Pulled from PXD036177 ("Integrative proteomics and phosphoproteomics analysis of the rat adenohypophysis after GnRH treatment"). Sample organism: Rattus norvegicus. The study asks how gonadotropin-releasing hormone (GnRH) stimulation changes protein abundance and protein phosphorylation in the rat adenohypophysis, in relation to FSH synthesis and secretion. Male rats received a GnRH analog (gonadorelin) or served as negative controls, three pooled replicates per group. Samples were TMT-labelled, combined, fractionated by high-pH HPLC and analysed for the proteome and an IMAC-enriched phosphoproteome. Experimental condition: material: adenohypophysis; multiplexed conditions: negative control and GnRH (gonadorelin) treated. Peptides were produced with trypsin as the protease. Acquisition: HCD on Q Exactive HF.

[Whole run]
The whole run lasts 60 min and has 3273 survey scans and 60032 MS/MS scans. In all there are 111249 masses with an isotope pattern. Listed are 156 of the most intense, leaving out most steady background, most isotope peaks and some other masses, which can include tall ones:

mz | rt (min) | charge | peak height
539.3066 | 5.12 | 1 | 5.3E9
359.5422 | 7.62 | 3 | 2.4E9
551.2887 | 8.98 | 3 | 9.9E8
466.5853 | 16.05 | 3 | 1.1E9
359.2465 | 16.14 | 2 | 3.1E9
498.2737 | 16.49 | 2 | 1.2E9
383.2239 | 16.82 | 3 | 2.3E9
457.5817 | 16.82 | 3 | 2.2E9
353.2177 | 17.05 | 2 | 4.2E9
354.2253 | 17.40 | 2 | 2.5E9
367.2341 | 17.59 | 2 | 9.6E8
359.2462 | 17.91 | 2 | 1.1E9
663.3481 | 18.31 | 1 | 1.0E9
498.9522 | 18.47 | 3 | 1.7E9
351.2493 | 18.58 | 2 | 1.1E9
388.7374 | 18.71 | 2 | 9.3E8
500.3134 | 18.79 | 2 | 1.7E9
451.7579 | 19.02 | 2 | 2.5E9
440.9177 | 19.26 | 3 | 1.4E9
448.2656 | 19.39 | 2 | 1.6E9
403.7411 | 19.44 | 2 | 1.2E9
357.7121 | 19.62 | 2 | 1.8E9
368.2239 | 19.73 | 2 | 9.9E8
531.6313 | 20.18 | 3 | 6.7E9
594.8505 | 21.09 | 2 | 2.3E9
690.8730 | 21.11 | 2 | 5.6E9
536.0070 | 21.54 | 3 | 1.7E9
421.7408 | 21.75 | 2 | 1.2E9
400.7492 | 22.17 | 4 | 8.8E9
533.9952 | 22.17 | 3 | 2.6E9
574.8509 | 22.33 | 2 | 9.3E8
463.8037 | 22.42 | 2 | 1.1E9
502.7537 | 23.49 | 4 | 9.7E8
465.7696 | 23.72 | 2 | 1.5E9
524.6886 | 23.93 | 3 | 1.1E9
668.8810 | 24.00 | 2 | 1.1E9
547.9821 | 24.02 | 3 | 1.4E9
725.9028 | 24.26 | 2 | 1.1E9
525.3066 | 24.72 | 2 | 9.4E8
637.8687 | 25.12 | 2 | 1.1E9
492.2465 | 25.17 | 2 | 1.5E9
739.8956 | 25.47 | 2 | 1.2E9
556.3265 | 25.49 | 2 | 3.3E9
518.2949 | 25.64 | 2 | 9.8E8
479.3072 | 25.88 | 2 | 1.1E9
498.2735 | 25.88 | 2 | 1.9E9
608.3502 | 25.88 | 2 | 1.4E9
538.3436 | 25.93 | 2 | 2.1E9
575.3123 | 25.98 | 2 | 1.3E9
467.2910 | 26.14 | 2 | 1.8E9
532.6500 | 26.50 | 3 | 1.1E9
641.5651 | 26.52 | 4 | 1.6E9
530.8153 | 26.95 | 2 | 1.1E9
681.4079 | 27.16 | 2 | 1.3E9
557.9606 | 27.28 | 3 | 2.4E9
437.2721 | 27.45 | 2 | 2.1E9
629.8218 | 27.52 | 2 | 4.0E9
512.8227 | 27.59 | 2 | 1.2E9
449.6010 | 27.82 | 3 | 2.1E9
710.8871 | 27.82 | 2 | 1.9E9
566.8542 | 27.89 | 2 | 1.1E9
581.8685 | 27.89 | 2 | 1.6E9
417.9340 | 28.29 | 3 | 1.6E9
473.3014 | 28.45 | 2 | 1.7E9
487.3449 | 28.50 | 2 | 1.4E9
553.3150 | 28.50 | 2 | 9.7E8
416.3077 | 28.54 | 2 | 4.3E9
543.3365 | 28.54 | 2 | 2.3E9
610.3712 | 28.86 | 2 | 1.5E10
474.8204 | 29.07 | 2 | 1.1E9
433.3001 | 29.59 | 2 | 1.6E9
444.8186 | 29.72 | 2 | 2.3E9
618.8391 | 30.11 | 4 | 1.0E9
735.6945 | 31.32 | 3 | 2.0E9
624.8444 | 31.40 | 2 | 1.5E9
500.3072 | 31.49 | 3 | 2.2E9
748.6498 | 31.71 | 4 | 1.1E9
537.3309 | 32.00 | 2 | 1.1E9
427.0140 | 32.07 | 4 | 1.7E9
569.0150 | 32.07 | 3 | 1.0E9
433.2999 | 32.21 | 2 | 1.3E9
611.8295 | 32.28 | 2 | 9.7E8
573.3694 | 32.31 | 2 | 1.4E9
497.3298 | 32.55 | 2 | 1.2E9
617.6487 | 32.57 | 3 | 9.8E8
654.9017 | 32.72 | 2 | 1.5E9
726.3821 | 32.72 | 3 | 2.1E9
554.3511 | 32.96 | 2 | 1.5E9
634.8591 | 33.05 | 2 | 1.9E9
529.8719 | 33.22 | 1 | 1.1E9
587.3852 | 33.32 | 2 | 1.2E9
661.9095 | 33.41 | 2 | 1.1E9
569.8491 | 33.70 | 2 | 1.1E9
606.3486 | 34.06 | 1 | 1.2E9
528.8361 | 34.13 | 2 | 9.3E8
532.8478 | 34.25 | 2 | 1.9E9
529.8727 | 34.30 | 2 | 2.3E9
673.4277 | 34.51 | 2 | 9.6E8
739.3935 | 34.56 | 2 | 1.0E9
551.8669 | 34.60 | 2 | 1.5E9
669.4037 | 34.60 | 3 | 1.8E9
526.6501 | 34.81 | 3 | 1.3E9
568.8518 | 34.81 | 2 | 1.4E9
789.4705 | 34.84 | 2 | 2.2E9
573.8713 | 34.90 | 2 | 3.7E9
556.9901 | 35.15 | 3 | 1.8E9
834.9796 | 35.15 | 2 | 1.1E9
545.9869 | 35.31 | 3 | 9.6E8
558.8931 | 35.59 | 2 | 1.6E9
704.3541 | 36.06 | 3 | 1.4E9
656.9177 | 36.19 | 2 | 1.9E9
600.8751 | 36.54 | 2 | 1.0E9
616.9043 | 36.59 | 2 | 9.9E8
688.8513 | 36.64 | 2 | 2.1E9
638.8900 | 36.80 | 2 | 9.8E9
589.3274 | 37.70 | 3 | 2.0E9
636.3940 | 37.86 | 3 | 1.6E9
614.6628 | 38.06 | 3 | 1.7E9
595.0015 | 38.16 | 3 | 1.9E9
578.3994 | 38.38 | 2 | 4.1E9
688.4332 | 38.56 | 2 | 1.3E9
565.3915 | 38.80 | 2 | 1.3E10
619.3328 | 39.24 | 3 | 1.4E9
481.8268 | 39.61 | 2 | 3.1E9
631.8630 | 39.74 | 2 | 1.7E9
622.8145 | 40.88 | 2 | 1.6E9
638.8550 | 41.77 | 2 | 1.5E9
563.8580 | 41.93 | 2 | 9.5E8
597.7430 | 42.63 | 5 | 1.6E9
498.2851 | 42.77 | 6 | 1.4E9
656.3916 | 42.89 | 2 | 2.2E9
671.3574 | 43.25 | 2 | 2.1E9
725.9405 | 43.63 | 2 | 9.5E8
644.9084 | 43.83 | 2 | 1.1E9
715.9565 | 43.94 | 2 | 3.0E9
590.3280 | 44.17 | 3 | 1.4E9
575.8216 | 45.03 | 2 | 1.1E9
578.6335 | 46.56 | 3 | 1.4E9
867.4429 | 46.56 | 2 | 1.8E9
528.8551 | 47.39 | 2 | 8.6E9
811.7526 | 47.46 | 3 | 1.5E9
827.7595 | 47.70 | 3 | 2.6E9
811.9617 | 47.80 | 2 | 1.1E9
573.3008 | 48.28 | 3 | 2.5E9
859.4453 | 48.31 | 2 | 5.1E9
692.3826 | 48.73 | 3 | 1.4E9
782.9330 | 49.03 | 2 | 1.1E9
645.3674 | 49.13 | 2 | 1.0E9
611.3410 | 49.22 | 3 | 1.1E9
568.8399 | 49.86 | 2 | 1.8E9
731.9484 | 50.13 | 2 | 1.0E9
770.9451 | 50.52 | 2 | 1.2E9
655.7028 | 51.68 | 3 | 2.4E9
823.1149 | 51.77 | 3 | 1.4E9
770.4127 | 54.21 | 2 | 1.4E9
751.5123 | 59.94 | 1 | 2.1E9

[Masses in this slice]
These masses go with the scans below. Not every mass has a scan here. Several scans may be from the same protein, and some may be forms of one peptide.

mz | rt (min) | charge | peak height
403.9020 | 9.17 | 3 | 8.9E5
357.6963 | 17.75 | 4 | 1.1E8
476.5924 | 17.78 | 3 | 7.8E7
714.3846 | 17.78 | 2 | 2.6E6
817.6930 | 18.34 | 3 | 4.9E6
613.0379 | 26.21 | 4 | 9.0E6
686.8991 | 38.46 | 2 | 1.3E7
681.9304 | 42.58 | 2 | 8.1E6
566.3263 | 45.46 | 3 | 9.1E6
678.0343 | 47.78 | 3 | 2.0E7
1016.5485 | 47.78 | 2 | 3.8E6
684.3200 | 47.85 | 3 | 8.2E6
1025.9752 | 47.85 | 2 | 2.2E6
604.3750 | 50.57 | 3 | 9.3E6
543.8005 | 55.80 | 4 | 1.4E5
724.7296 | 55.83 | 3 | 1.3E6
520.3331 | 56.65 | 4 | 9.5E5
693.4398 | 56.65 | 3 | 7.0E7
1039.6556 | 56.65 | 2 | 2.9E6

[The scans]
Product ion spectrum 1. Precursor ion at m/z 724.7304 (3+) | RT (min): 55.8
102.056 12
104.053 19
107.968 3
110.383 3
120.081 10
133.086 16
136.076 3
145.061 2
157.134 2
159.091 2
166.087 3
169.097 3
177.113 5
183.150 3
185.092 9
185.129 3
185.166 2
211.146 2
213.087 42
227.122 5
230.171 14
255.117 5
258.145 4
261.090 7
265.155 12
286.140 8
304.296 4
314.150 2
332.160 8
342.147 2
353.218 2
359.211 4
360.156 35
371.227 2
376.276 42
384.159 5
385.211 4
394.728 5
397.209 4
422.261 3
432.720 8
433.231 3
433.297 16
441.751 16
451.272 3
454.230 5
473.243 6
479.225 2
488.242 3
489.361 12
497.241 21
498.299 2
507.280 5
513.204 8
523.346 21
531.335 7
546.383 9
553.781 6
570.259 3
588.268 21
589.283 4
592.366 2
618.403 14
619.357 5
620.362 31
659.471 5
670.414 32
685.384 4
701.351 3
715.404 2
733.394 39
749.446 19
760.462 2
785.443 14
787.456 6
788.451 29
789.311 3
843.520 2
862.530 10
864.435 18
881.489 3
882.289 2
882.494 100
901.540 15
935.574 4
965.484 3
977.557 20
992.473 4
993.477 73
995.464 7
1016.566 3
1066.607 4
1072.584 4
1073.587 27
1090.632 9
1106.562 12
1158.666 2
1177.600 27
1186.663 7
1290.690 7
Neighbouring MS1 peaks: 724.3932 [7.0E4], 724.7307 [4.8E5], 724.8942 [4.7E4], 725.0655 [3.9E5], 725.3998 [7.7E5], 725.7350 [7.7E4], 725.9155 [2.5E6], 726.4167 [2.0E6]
What each peak is:
  376.276 y(1)+
  523.346 y(2)+
  670.414 y(3)+
  785.443 y(4)+
  882.494 y(5)+
  441.751 y(5)++
  1066.607 y(7)+
  531.335 b(3)+
  733.394 b(5)+
  864.435 b(6)+
  993.477 b(7)+
  1106.562 b(8)+
  1177.600 b(9)+
  1290.690 b(10)+
  965.484 a(7)+
  157.134 internal-LA-CO
  183.150 internal-LP-CO
  185.092 internal-PD-CO
  185.129 internal-LA
  211.146 internal-LP
  213.087 internal-PD
  261.090 internal-ME
  360.156 internal-PDF
  397.209 internal-ALPD
  473.243 internal-LPDF
  102.056 imm. E
  104.053 imm. M
  120.081 imm. F
  230.171 whole tag
Assignment: [+229.1629]-TSISDMELALPDFFK[+229.1629]
Probability: 0.99

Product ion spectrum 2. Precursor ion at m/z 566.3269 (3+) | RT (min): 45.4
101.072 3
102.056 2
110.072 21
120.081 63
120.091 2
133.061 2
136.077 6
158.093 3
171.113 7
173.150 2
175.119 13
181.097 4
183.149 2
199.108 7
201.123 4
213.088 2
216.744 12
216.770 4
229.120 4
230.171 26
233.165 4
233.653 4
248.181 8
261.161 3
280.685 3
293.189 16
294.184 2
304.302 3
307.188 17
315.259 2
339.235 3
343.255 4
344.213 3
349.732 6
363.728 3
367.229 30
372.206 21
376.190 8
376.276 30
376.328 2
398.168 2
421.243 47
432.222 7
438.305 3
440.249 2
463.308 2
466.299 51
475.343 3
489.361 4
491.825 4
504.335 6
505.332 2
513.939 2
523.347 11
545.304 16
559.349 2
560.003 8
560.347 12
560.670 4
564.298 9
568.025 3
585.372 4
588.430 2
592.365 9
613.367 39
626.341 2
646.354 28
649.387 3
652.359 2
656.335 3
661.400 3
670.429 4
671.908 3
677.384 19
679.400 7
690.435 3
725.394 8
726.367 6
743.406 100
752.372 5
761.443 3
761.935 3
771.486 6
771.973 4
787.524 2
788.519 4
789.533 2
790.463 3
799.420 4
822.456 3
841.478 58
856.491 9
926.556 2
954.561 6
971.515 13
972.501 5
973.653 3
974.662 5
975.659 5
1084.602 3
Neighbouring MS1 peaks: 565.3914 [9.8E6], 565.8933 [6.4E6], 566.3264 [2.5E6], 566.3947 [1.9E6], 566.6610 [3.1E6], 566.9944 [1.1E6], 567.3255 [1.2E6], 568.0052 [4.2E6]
What each peak is:
  175.119 y(1)+
  432.222 y(3)+
  545.304 y(4)+
  646.354 y(5)+
  743.406 y(6)+
  372.206 y(6)++
  856.491 y(7)+
  971.515 y(8)+
  1084.602 y(9)+
  367.229 b(1)+
  466.299 b(2)+
  233.653 b(2)++
  613.367 b(3)+
  307.188 b(3)++
  363.728 b(4)++
  841.478 b(5)+
  421.243 b(5)++
  954.561 b(6)+
  761.935 b(11)++
  158.093 y(1)-NH3+
  725.394 y(6)-H2O+
  339.235 a(1)+
  438.305 a(2)+
  585.372 a(3)+
  171.113 internal-PT-CO
  181.097 internal-PT-H2O
  199.108 internal-PT
  201.123 internal-ID-CO
  229.120 internal-ID
  233.165 internal-FI-CO
  261.161 internal-FI
  376.190 internal-FID
  440.249 internal-PTLQ
  101.072 imm. Q
  102.056 imm. E
  110.072 imm. H
  120.081 imm. F
  230.171 whole tag
Assignment: [+229.1629]-HVFIDLPTLQER
Probability: 0.99

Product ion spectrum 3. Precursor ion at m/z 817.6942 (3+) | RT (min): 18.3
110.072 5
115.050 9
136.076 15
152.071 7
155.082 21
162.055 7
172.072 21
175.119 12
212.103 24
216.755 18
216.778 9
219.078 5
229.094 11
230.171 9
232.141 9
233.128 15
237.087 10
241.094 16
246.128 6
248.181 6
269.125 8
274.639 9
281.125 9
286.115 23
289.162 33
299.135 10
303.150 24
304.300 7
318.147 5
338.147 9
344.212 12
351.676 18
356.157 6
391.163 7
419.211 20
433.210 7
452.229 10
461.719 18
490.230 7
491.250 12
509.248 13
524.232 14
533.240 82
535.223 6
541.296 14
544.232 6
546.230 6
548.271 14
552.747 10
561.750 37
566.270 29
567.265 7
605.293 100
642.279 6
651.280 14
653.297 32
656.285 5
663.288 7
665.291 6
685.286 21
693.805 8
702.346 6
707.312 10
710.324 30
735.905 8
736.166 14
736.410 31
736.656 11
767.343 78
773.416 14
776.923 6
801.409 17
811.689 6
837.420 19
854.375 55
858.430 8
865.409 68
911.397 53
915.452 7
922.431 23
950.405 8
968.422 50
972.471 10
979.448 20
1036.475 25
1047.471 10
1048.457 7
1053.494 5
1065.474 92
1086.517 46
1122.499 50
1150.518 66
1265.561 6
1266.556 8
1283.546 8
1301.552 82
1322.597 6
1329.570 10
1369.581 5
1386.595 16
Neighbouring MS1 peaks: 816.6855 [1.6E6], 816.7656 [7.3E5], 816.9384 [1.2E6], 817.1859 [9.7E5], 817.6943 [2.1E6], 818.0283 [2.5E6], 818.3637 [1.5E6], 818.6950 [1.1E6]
What each peak is: no ion series assigned
Assignment: no confident match

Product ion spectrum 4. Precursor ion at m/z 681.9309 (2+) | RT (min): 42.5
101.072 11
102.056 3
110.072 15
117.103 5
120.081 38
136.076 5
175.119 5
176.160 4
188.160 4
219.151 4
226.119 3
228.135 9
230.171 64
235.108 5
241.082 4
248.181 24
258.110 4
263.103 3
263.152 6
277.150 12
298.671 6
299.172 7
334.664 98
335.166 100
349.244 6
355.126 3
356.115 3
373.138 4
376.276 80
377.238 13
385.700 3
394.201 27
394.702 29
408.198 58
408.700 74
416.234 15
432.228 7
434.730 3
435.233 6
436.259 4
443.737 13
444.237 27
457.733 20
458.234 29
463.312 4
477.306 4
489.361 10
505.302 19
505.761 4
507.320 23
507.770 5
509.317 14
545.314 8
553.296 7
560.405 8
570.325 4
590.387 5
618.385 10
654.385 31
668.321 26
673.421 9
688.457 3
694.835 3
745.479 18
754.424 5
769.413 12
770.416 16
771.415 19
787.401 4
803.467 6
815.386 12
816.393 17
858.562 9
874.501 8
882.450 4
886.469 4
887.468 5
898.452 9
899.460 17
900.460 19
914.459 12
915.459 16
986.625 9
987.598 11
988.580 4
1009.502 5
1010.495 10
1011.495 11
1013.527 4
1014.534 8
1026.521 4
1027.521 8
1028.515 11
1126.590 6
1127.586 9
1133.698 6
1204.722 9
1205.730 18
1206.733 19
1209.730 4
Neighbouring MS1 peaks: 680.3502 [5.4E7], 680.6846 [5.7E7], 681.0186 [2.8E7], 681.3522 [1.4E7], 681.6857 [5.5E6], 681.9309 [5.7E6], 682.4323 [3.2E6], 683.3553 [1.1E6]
What each peak is:
  376.276 y(1)+
  489.361 y(2)+
  560.405 y(3)+
  688.457 y(4)+
  745.479 y(5)+
  858.562 y(6)+
  986.625 y(7)+
  377.238 b(1)+
  505.302 b(2)+
  618.385 b(3)+
  803.467 b(5)+
  874.501 b(6)+
  987.598 b(7)+
  349.244 a(1)+
  477.306 a(2)+
  590.387 a(3)+
  673.421 p-NH3++
  101.072 imm. Q
  120.081 imm. F
  230.171 whole tag
Assignment: [+229.1629]-FQIGQAIK[+229.1629]
Probability: 0.99

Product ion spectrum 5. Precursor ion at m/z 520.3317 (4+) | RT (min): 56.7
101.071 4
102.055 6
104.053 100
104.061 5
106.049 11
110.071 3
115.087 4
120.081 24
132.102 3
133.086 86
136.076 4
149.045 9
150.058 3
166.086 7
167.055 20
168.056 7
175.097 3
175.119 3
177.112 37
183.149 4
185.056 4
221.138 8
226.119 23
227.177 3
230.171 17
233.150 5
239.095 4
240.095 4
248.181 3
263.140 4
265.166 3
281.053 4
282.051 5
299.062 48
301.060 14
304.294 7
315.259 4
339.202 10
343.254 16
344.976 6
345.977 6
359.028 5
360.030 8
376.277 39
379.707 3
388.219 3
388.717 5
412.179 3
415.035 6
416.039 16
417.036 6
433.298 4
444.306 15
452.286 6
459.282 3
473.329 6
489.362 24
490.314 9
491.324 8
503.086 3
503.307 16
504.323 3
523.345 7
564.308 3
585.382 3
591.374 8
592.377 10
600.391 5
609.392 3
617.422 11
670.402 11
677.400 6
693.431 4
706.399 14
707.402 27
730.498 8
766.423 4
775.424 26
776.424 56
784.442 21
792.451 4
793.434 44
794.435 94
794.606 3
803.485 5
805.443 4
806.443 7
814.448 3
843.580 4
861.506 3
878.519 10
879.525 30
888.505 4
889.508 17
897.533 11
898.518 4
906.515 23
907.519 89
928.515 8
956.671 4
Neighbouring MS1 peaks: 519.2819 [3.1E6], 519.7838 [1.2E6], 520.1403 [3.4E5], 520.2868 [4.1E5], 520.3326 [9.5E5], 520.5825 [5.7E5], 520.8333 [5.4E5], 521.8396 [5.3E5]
What each peak is:
  376.277 y(1)+
  489.362 y(2)+
  617.422 y(3)+
  730.498 y(4)+
  843.580 y(5)+
  956.671 y(6)+
  343.254 b(1)+
  444.306 b(2)+
  670.402 b(4)+
  784.442 b(5)+
  897.533 b(6)+
  600.391 y(3)-NH3+
  523.345 b(3)-H2O+
  766.423 b(5)-H2O+
  879.525 b(6)-H2O+
  315.259 a(1)+
  101.071 imm. Q
  102.055 imm. E
  230.171 whole tag
Assignment: [+229.1629]-ITPENLPQILLQLK[+229.1629]
Probability: 0.99

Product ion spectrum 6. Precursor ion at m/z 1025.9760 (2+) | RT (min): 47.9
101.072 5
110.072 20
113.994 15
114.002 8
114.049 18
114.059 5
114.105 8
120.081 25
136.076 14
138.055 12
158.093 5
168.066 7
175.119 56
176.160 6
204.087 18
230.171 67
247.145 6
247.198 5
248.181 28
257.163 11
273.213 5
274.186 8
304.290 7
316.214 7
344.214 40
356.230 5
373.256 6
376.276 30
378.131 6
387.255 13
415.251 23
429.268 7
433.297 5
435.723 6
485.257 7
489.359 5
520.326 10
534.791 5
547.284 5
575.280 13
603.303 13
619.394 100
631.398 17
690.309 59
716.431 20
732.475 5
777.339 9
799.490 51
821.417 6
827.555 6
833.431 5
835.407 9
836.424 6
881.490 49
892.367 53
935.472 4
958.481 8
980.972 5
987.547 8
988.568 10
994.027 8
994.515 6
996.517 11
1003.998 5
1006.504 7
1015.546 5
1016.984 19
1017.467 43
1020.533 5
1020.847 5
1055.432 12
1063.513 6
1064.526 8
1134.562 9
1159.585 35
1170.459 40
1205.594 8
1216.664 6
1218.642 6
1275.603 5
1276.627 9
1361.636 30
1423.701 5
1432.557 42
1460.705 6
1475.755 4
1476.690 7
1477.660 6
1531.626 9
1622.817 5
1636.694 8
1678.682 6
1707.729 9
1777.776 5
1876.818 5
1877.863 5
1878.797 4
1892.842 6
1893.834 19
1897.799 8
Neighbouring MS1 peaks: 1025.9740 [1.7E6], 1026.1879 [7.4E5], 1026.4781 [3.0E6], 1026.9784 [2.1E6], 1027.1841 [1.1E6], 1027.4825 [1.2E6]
What each peak is:
  175.119 y(1)+
  274.186 y(2)+
  373.256 y(3)+
  520.326 y(4)+
  619.394 y(5)+
  881.490 y(7)+
  996.517 y(8)+
  1159.585 y(9)+
  1361.636 y(11)+
  1636.694 y(13)+
  1707.729 y(14)+
  344.214 b(1)+
  415.251 b(2)+
  575.280 b(3)+
  690.309 b(4)+
  777.339 b(5)+
  892.367 b(6)+
  1055.432 b(7)+
  1170.459 b(8)+
  1432.557 b(10)+
  1531.626 b(11)+
  1678.682 b(12)+
  1777.776 b(13)+
  1876.818 b(14)+
  158.093 y(1)-NH3+
  257.163 y(2)-NH3+
  356.230 y(3)-NH3+
  316.214 a(1)+
  387.255 a(2)+
  547.284 a(3)+
  1017.467 p-NH3++
  247.145 internal-VF
  378.131 internal-DFD
  120.081 imm. F
  136.076 imm. Y
  230.171 whole tag
Assignment: [+229.1629]-NAC[+57.0215]DSDYDFDVFVVR
Probability: 0.99

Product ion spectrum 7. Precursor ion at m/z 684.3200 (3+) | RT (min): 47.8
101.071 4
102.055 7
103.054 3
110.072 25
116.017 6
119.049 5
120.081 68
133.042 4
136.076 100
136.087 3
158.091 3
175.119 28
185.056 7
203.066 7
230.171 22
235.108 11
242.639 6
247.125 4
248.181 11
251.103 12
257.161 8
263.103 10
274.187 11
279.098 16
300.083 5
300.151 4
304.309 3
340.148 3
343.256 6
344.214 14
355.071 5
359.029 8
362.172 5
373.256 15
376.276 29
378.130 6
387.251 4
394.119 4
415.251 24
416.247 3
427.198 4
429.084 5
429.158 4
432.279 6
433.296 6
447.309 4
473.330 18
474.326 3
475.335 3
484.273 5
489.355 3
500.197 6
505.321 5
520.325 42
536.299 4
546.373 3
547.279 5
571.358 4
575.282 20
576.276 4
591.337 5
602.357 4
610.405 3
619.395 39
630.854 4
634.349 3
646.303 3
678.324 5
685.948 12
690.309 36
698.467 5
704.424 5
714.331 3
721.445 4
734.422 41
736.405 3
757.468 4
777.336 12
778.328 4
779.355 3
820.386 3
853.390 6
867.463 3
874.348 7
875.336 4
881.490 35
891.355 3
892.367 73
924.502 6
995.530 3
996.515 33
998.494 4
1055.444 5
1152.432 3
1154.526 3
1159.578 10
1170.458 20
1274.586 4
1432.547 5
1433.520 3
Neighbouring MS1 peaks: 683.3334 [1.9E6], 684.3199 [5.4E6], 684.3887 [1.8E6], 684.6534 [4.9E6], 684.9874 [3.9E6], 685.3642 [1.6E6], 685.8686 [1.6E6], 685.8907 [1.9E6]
The same neutral mass as scan 6, in a different charge state and at about the same time. The peaks in common include scan 6's y(1)+, y(2)+, y(3)+, y(4)+, y(5)+, y(7)+, y(8)+ and y(9)+.
What each peak is:
  175.119 y(1)+
  274.187 y(2)+
  373.256 y(3)+
  520.325 y(4)+
  619.395 y(5)+
  734.422 y(6)+
  881.490 y(7)+
  996.515 y(8)+
  1159.578 y(9)+
  344.214 b(1)+
  415.251 b(2)+
  575.282 b(3)+
  690.309 b(4)+
  777.336 b(5)+
  892.367 b(6)+
  1170.458 b(8)+
  1432.547 b(10)+
  158.091 y(1)-NH3+
  257.161 y(2)-NH3+
  875.336 b(6)-NH3+
  185.056 internal-DS-H2O
  203.066 internal-DS
  235.108 internal-DF-CO
  251.103 internal-DY-CO
  263.103 internal-DF
  279.098 internal-DY
  362.172 internal-FDV
  378.130 internal-DFD
  120.081 imm. F
  133.042 imm. C(cam)
  136.076 imm. Y
  230.171 whole tag
Assignment: [+229.1629]-NAC[+57.0215]DSDYDFDVFVVR
Probability: 0.99

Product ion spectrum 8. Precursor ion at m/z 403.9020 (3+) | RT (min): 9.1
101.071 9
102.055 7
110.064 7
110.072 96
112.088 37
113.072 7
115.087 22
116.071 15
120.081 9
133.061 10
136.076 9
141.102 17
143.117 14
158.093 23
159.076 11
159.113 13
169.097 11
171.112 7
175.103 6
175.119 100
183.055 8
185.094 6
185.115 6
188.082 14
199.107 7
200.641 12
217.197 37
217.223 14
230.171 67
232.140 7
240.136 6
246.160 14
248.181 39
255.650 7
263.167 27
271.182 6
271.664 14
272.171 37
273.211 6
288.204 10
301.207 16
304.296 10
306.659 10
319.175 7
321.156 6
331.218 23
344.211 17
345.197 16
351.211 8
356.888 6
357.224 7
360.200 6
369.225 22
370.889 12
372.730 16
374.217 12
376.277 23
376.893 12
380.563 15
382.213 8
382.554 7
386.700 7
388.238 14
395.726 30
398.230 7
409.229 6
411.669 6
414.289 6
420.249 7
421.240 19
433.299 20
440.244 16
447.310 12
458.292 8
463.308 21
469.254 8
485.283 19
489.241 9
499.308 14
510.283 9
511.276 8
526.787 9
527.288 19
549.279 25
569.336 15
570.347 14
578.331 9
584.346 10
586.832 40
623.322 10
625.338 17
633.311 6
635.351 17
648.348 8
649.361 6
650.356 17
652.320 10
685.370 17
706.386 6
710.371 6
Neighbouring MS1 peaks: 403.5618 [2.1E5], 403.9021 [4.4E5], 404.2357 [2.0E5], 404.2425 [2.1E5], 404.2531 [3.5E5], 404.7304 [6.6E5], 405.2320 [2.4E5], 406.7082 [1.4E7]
What each peak is:
  175.119 y(1)+
  272.171 y(2)+
  369.225 y(3)+
  185.115 y(3)++
  263.167 y(4)++
  440.244 y(8)++
  331.218 b(1)+
  499.308 b(3)+
  570.347 b(4)+
  685.370 b(5)+
  421.240 b(6)++
  158.093 y(1)-NH3+
  351.211 y(3)-H2O+
  623.322 y(5)-NH3+
  398.230 p-NH3+++
  240.136 internal-PAA
  112.088 imm. R-NH3
  230.171 whole tag
Assignment: [+229.1629]-TPAADRPPR
Probability: 0.99

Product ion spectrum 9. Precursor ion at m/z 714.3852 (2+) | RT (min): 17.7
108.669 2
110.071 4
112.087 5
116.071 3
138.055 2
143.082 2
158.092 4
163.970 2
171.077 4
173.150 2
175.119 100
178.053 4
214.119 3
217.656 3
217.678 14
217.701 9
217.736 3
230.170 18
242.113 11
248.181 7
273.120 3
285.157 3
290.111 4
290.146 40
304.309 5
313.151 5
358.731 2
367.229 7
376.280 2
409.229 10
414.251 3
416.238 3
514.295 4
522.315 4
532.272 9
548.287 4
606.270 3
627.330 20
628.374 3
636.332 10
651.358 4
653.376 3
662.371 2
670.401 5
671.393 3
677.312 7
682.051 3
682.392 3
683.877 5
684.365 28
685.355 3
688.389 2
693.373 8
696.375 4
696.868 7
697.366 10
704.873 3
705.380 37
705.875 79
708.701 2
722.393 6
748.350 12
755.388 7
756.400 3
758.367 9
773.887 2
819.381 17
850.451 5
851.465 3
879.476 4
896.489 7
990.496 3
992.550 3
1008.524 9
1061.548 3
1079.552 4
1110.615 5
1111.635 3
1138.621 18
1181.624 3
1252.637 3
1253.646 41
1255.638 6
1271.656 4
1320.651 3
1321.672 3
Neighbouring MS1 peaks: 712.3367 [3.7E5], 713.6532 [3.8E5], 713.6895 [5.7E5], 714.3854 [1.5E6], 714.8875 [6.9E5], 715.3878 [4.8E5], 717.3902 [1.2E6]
What each peak is:
  175.119 y(1)+
  290.146 y(2)+
  532.272 y(4)+
  758.367 y(6)+
  1061.548 y(8)+
  367.229 b(1)+
  514.295 b(2)+
  670.401 b(3)+
  896.489 b(5)+
  1138.621 b(7)+
  1253.646 b(8)+
  627.330 b(8)++
  158.092 y(1)-NH3+
  273.120 y(2)-NH3+
  653.376 b(3)-NH3+
  879.476 b(5)-NH3+
  992.550 b(6)-NH3+
  705.380 p-H2O++
  705.875 p-NH3++
  110.071 imm. H
  112.087 imm. R-NH3
  230.170 whole tag
Assignment: [+229.1629]-HFRPELEDR
Probability: 0.98

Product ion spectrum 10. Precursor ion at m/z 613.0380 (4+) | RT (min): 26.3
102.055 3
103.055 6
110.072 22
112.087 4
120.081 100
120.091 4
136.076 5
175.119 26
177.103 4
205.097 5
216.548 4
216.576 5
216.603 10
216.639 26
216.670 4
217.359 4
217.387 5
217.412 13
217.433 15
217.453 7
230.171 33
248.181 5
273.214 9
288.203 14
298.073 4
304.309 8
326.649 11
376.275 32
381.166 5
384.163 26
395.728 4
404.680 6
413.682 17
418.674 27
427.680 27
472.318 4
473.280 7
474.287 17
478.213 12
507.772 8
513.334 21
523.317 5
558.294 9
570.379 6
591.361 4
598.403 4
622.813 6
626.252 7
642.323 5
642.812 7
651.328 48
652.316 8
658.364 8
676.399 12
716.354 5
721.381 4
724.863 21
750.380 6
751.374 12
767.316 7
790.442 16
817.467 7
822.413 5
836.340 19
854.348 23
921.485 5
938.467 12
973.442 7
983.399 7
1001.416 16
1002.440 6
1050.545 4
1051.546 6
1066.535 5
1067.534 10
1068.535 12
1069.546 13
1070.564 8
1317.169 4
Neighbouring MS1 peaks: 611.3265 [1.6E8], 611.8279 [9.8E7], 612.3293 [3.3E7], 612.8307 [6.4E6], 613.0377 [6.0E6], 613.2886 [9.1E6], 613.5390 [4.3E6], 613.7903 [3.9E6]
What each peak is:
  376.275 y(1)+
  513.334 y(2)+
  676.399 y(3)+
  790.442 y(4)+
  395.728 y(4)++
  507.772 y(6)++
  558.294 y(7)++
  622.813 y(8)++
  651.328 y(9)++
  724.863 y(10)++
  381.166 b(1)+
  326.649 b(3)++
  767.316 b(4)+
  384.163 b(4)++
  854.348 b(5)+
  427.680 b(5)++
  1001.416 b(6)+
  642.323 y(9)-H2O++
  642.812 y(9)-NH3++
  716.354 y(10)-NH3++
  836.340 b(5)-H2O+
  418.674 b(5)-H2O++
  983.399 b(6)-H2O+
  177.103 internal-FG-CO
  205.097 internal-FG
  102.055 imm. E
  110.072 imm. H
  112.087 imm. R-NH3
  120.081 imm. F
  136.076 imm. Y
  230.171 whole tag
Assignment: [+229.1629]-C[+47.9847]RDDSFFGETSHNYHK[+229.1629]
Probability: 0.90

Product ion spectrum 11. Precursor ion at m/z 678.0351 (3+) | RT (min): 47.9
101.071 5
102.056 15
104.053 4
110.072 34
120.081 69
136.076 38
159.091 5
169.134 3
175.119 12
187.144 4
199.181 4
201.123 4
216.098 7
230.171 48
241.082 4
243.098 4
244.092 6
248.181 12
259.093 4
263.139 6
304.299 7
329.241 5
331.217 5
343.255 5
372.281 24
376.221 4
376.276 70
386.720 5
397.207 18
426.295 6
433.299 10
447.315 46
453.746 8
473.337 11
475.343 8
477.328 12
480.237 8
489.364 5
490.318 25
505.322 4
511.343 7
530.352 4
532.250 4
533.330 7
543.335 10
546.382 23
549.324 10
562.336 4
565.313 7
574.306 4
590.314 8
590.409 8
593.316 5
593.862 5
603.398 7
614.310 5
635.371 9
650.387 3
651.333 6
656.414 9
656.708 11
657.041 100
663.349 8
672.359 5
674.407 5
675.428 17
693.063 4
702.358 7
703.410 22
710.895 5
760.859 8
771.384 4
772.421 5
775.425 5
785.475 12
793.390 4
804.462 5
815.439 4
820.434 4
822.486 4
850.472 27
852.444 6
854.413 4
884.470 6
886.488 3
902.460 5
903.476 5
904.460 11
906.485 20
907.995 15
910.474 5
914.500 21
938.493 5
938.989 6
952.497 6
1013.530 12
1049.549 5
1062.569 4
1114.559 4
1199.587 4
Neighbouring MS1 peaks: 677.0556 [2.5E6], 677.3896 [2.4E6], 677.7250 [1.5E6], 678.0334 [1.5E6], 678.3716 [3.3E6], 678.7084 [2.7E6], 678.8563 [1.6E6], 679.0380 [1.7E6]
What each peak is:
  376.276 y(1)+
  447.315 y(2)+
  546.382 y(3)+
  675.428 y(4)+
  804.462 y(5)+
  343.255 b(1)+
  590.314 b(3)+
  703.410 b(4)+
  850.472 b(5)+
  1013.530 b(6)+
  1114.559 b(7)+
  672.359 p-NH3+++
  102.056 imm. E
  120.081 imm. F
  136.076 imm. Y
  230.171 whole tag
Assignment: [+229.1629]-LC[+57.0215]SLFYTNEEVAK[+229.1629]
Probability: 0.99

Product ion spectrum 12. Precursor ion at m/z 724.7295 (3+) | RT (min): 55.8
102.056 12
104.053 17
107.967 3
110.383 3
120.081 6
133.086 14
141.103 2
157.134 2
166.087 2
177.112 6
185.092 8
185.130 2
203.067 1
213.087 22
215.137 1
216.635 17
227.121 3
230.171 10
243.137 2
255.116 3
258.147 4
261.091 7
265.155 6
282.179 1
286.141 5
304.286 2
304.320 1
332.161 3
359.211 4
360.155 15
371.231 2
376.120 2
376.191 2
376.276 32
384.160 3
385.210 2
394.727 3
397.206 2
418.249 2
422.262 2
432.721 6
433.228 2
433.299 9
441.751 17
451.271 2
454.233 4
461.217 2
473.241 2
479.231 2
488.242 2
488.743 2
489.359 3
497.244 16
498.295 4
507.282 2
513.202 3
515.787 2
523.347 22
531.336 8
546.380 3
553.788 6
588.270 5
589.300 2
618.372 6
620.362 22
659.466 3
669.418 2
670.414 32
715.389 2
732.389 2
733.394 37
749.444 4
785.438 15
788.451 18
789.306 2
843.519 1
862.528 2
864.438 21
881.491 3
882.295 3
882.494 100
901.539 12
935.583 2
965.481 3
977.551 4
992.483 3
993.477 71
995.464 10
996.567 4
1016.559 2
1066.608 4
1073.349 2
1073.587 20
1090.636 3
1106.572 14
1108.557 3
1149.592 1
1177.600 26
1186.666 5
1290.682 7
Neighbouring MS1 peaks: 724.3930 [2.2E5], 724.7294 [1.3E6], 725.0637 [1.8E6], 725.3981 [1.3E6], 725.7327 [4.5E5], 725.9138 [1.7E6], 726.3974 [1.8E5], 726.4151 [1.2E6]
Same precursor as scan 1 and at about the same time. Shared peaks include scan 1's b(10)+, y(1)+, y(2)+, y(3)+, y(4)+, y(5)+, y(5)++ and y(7)+.
What each peak is:
  376.276 y(1)+
  523.347 y(2)+
  670.414 y(3)+
  785.438 y(4)+
  882.494 y(5)+
  441.751 y(5)++
  498.295 y(6)++
  1066.608 y(7)+
  418.249 b(2)+
  531.336 b(3)+
  618.372 b(4)+
  733.394 b(5)+
  864.438 b(6)+
  993.477 b(7)+
  1106.572 b(8)+
  1177.600 b(9)+
  1290.682 b(10)+
  715.389 b(5)-H2O+
  965.481 a(7)+
  157.134 internal-LA-CO
  185.092 internal-PD-CO
  185.130 internal-LA
  203.067 internal-SD
  213.087 internal-PD
  215.137 internal-EL-CO
  243.137 internal-EL
  261.091 internal-ME
  282.179 internal-ALP
  360.155 internal-PDF
  376.120 internal-DME
  397.206 internal-ALPD
  473.241 internal-LPDF
  102.056 imm. E
  104.053 imm. M
  120.081 imm. F
  230.171 whole tag
Assignment: [+229.1629]-TSISDMELALPDFFK[+229.1629]
Probability: 0.99

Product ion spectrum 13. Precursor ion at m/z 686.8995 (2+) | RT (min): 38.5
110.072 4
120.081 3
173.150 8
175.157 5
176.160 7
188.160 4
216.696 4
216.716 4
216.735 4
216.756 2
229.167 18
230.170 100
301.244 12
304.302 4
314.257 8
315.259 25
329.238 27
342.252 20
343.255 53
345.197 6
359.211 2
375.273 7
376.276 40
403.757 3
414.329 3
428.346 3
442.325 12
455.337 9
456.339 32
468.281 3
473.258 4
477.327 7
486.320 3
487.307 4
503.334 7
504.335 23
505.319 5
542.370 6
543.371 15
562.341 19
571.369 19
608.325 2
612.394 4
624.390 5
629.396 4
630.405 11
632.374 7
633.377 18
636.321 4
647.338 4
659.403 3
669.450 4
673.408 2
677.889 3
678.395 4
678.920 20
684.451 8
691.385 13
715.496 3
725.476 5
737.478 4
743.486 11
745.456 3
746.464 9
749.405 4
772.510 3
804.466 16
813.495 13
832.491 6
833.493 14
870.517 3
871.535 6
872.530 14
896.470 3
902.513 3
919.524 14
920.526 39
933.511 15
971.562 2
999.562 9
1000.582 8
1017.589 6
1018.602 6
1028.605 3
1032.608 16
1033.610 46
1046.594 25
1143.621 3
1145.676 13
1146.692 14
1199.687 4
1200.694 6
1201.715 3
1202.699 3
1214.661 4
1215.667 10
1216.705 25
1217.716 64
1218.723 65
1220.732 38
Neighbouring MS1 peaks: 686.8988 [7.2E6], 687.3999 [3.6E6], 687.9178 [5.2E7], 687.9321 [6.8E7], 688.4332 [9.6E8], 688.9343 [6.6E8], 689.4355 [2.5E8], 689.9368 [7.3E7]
What each peak is:
  376.276 y(1)+
  477.327 y(2)+
  624.390 y(3)+
  737.478 y(4)+
  1028.605 y(6)+
  345.197 b(1)+
  473.258 b(2)+
  636.321 b(3)+
  749.405 b(4)+
  896.470 b(5)+
  608.325 a(3)+
  677.889 p-H2O++
  678.395 p-NH3++
  120.081 imm. F
  230.170 whole tag
Assignment: [+229.1629]-DQYLFTK[+229.1629]
Probability: 0.90

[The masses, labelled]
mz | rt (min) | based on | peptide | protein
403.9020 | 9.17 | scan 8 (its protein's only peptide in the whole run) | [+229.1629]-TPAADRPPR | Ddit4 (rests on one peptide)
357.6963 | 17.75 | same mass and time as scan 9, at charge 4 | [+229.1629]-HFRPELEDR | Ndufv1
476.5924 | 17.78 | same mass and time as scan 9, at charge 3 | [+229.1629]-HFRPELEDR | Ndufv1
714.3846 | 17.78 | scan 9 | [+229.1629]-HFRPELEDR | Ndufv1
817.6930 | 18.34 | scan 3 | unassigned | -
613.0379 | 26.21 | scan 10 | [+229.1629]-C[+47.9847]RDDSFFGETSHNYHK[+229.1629] | Matr3
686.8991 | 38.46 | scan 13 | [+229.1629]-DQYLFTK[+229.1629] | Spg7
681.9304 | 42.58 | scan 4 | [+229.1629]-FQIGQAIK[+229.1629] | Pdcd11
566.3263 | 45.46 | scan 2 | [+229.1629]-HVFIDLPTLQER | Spg7
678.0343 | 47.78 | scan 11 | [+229.1629]-LC[+57.0215]SLFYTNEEVAK[+229.1629] | Matr3
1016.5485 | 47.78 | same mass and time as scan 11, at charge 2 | [+229.1629]-LC[+57.0215]SLFYTNEEVAK[+229.1629] | Matr3
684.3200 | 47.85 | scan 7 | [+229.1629]-NAC[+57.0215]DSDYDFDVFVVR | Ndufv1
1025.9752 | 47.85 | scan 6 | [+229.1629]-NAC[+57.0215]DSDYDFDVFVVR | Ndufv1
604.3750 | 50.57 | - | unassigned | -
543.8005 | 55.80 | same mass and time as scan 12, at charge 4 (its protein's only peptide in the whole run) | [+229.1629]-TSISDMELALPDFFK[+229.1629] | Crtap (rests on one peptide)
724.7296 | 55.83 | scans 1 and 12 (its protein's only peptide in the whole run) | [+229.1629]-TSISDMELALPDFFK[+229.1629] | Crtap (rests on one peptide)
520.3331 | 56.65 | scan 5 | [+229.1629]-ITPENLPQILLQLK[+229.1629] | Matr3
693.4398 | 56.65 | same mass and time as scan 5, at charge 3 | [+229.1629]-ITPENLPQILLQLK[+229.1629] | Matr3
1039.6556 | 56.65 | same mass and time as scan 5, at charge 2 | [+229.1629]-ITPENLPQILLQLK[+229.1629] | Matr3

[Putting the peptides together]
- Scans 2 and 13: 2 peptides of Mitochondrial inner membrane m-AAA protease component paraplegin (Spg7, Q7TT47). These scans cover residues 474-485 and 613-619 of its 781 residues.
- Scans 5, 10 and 11: 3 peptides of Matrin-3 (Matr3, P43244). These scans cover residues 133-146, 230-245 and 803-815 of its 845 residues.
- Scans 6, 7 and 9: 2 peptides of NADH dehydrogenase [ubiquinone] flavoprotein 1, mitochondrial (Ndufv1, A0A8I6ALF5). These scans cover residues 185-199 and 441-449 of its 464 residues.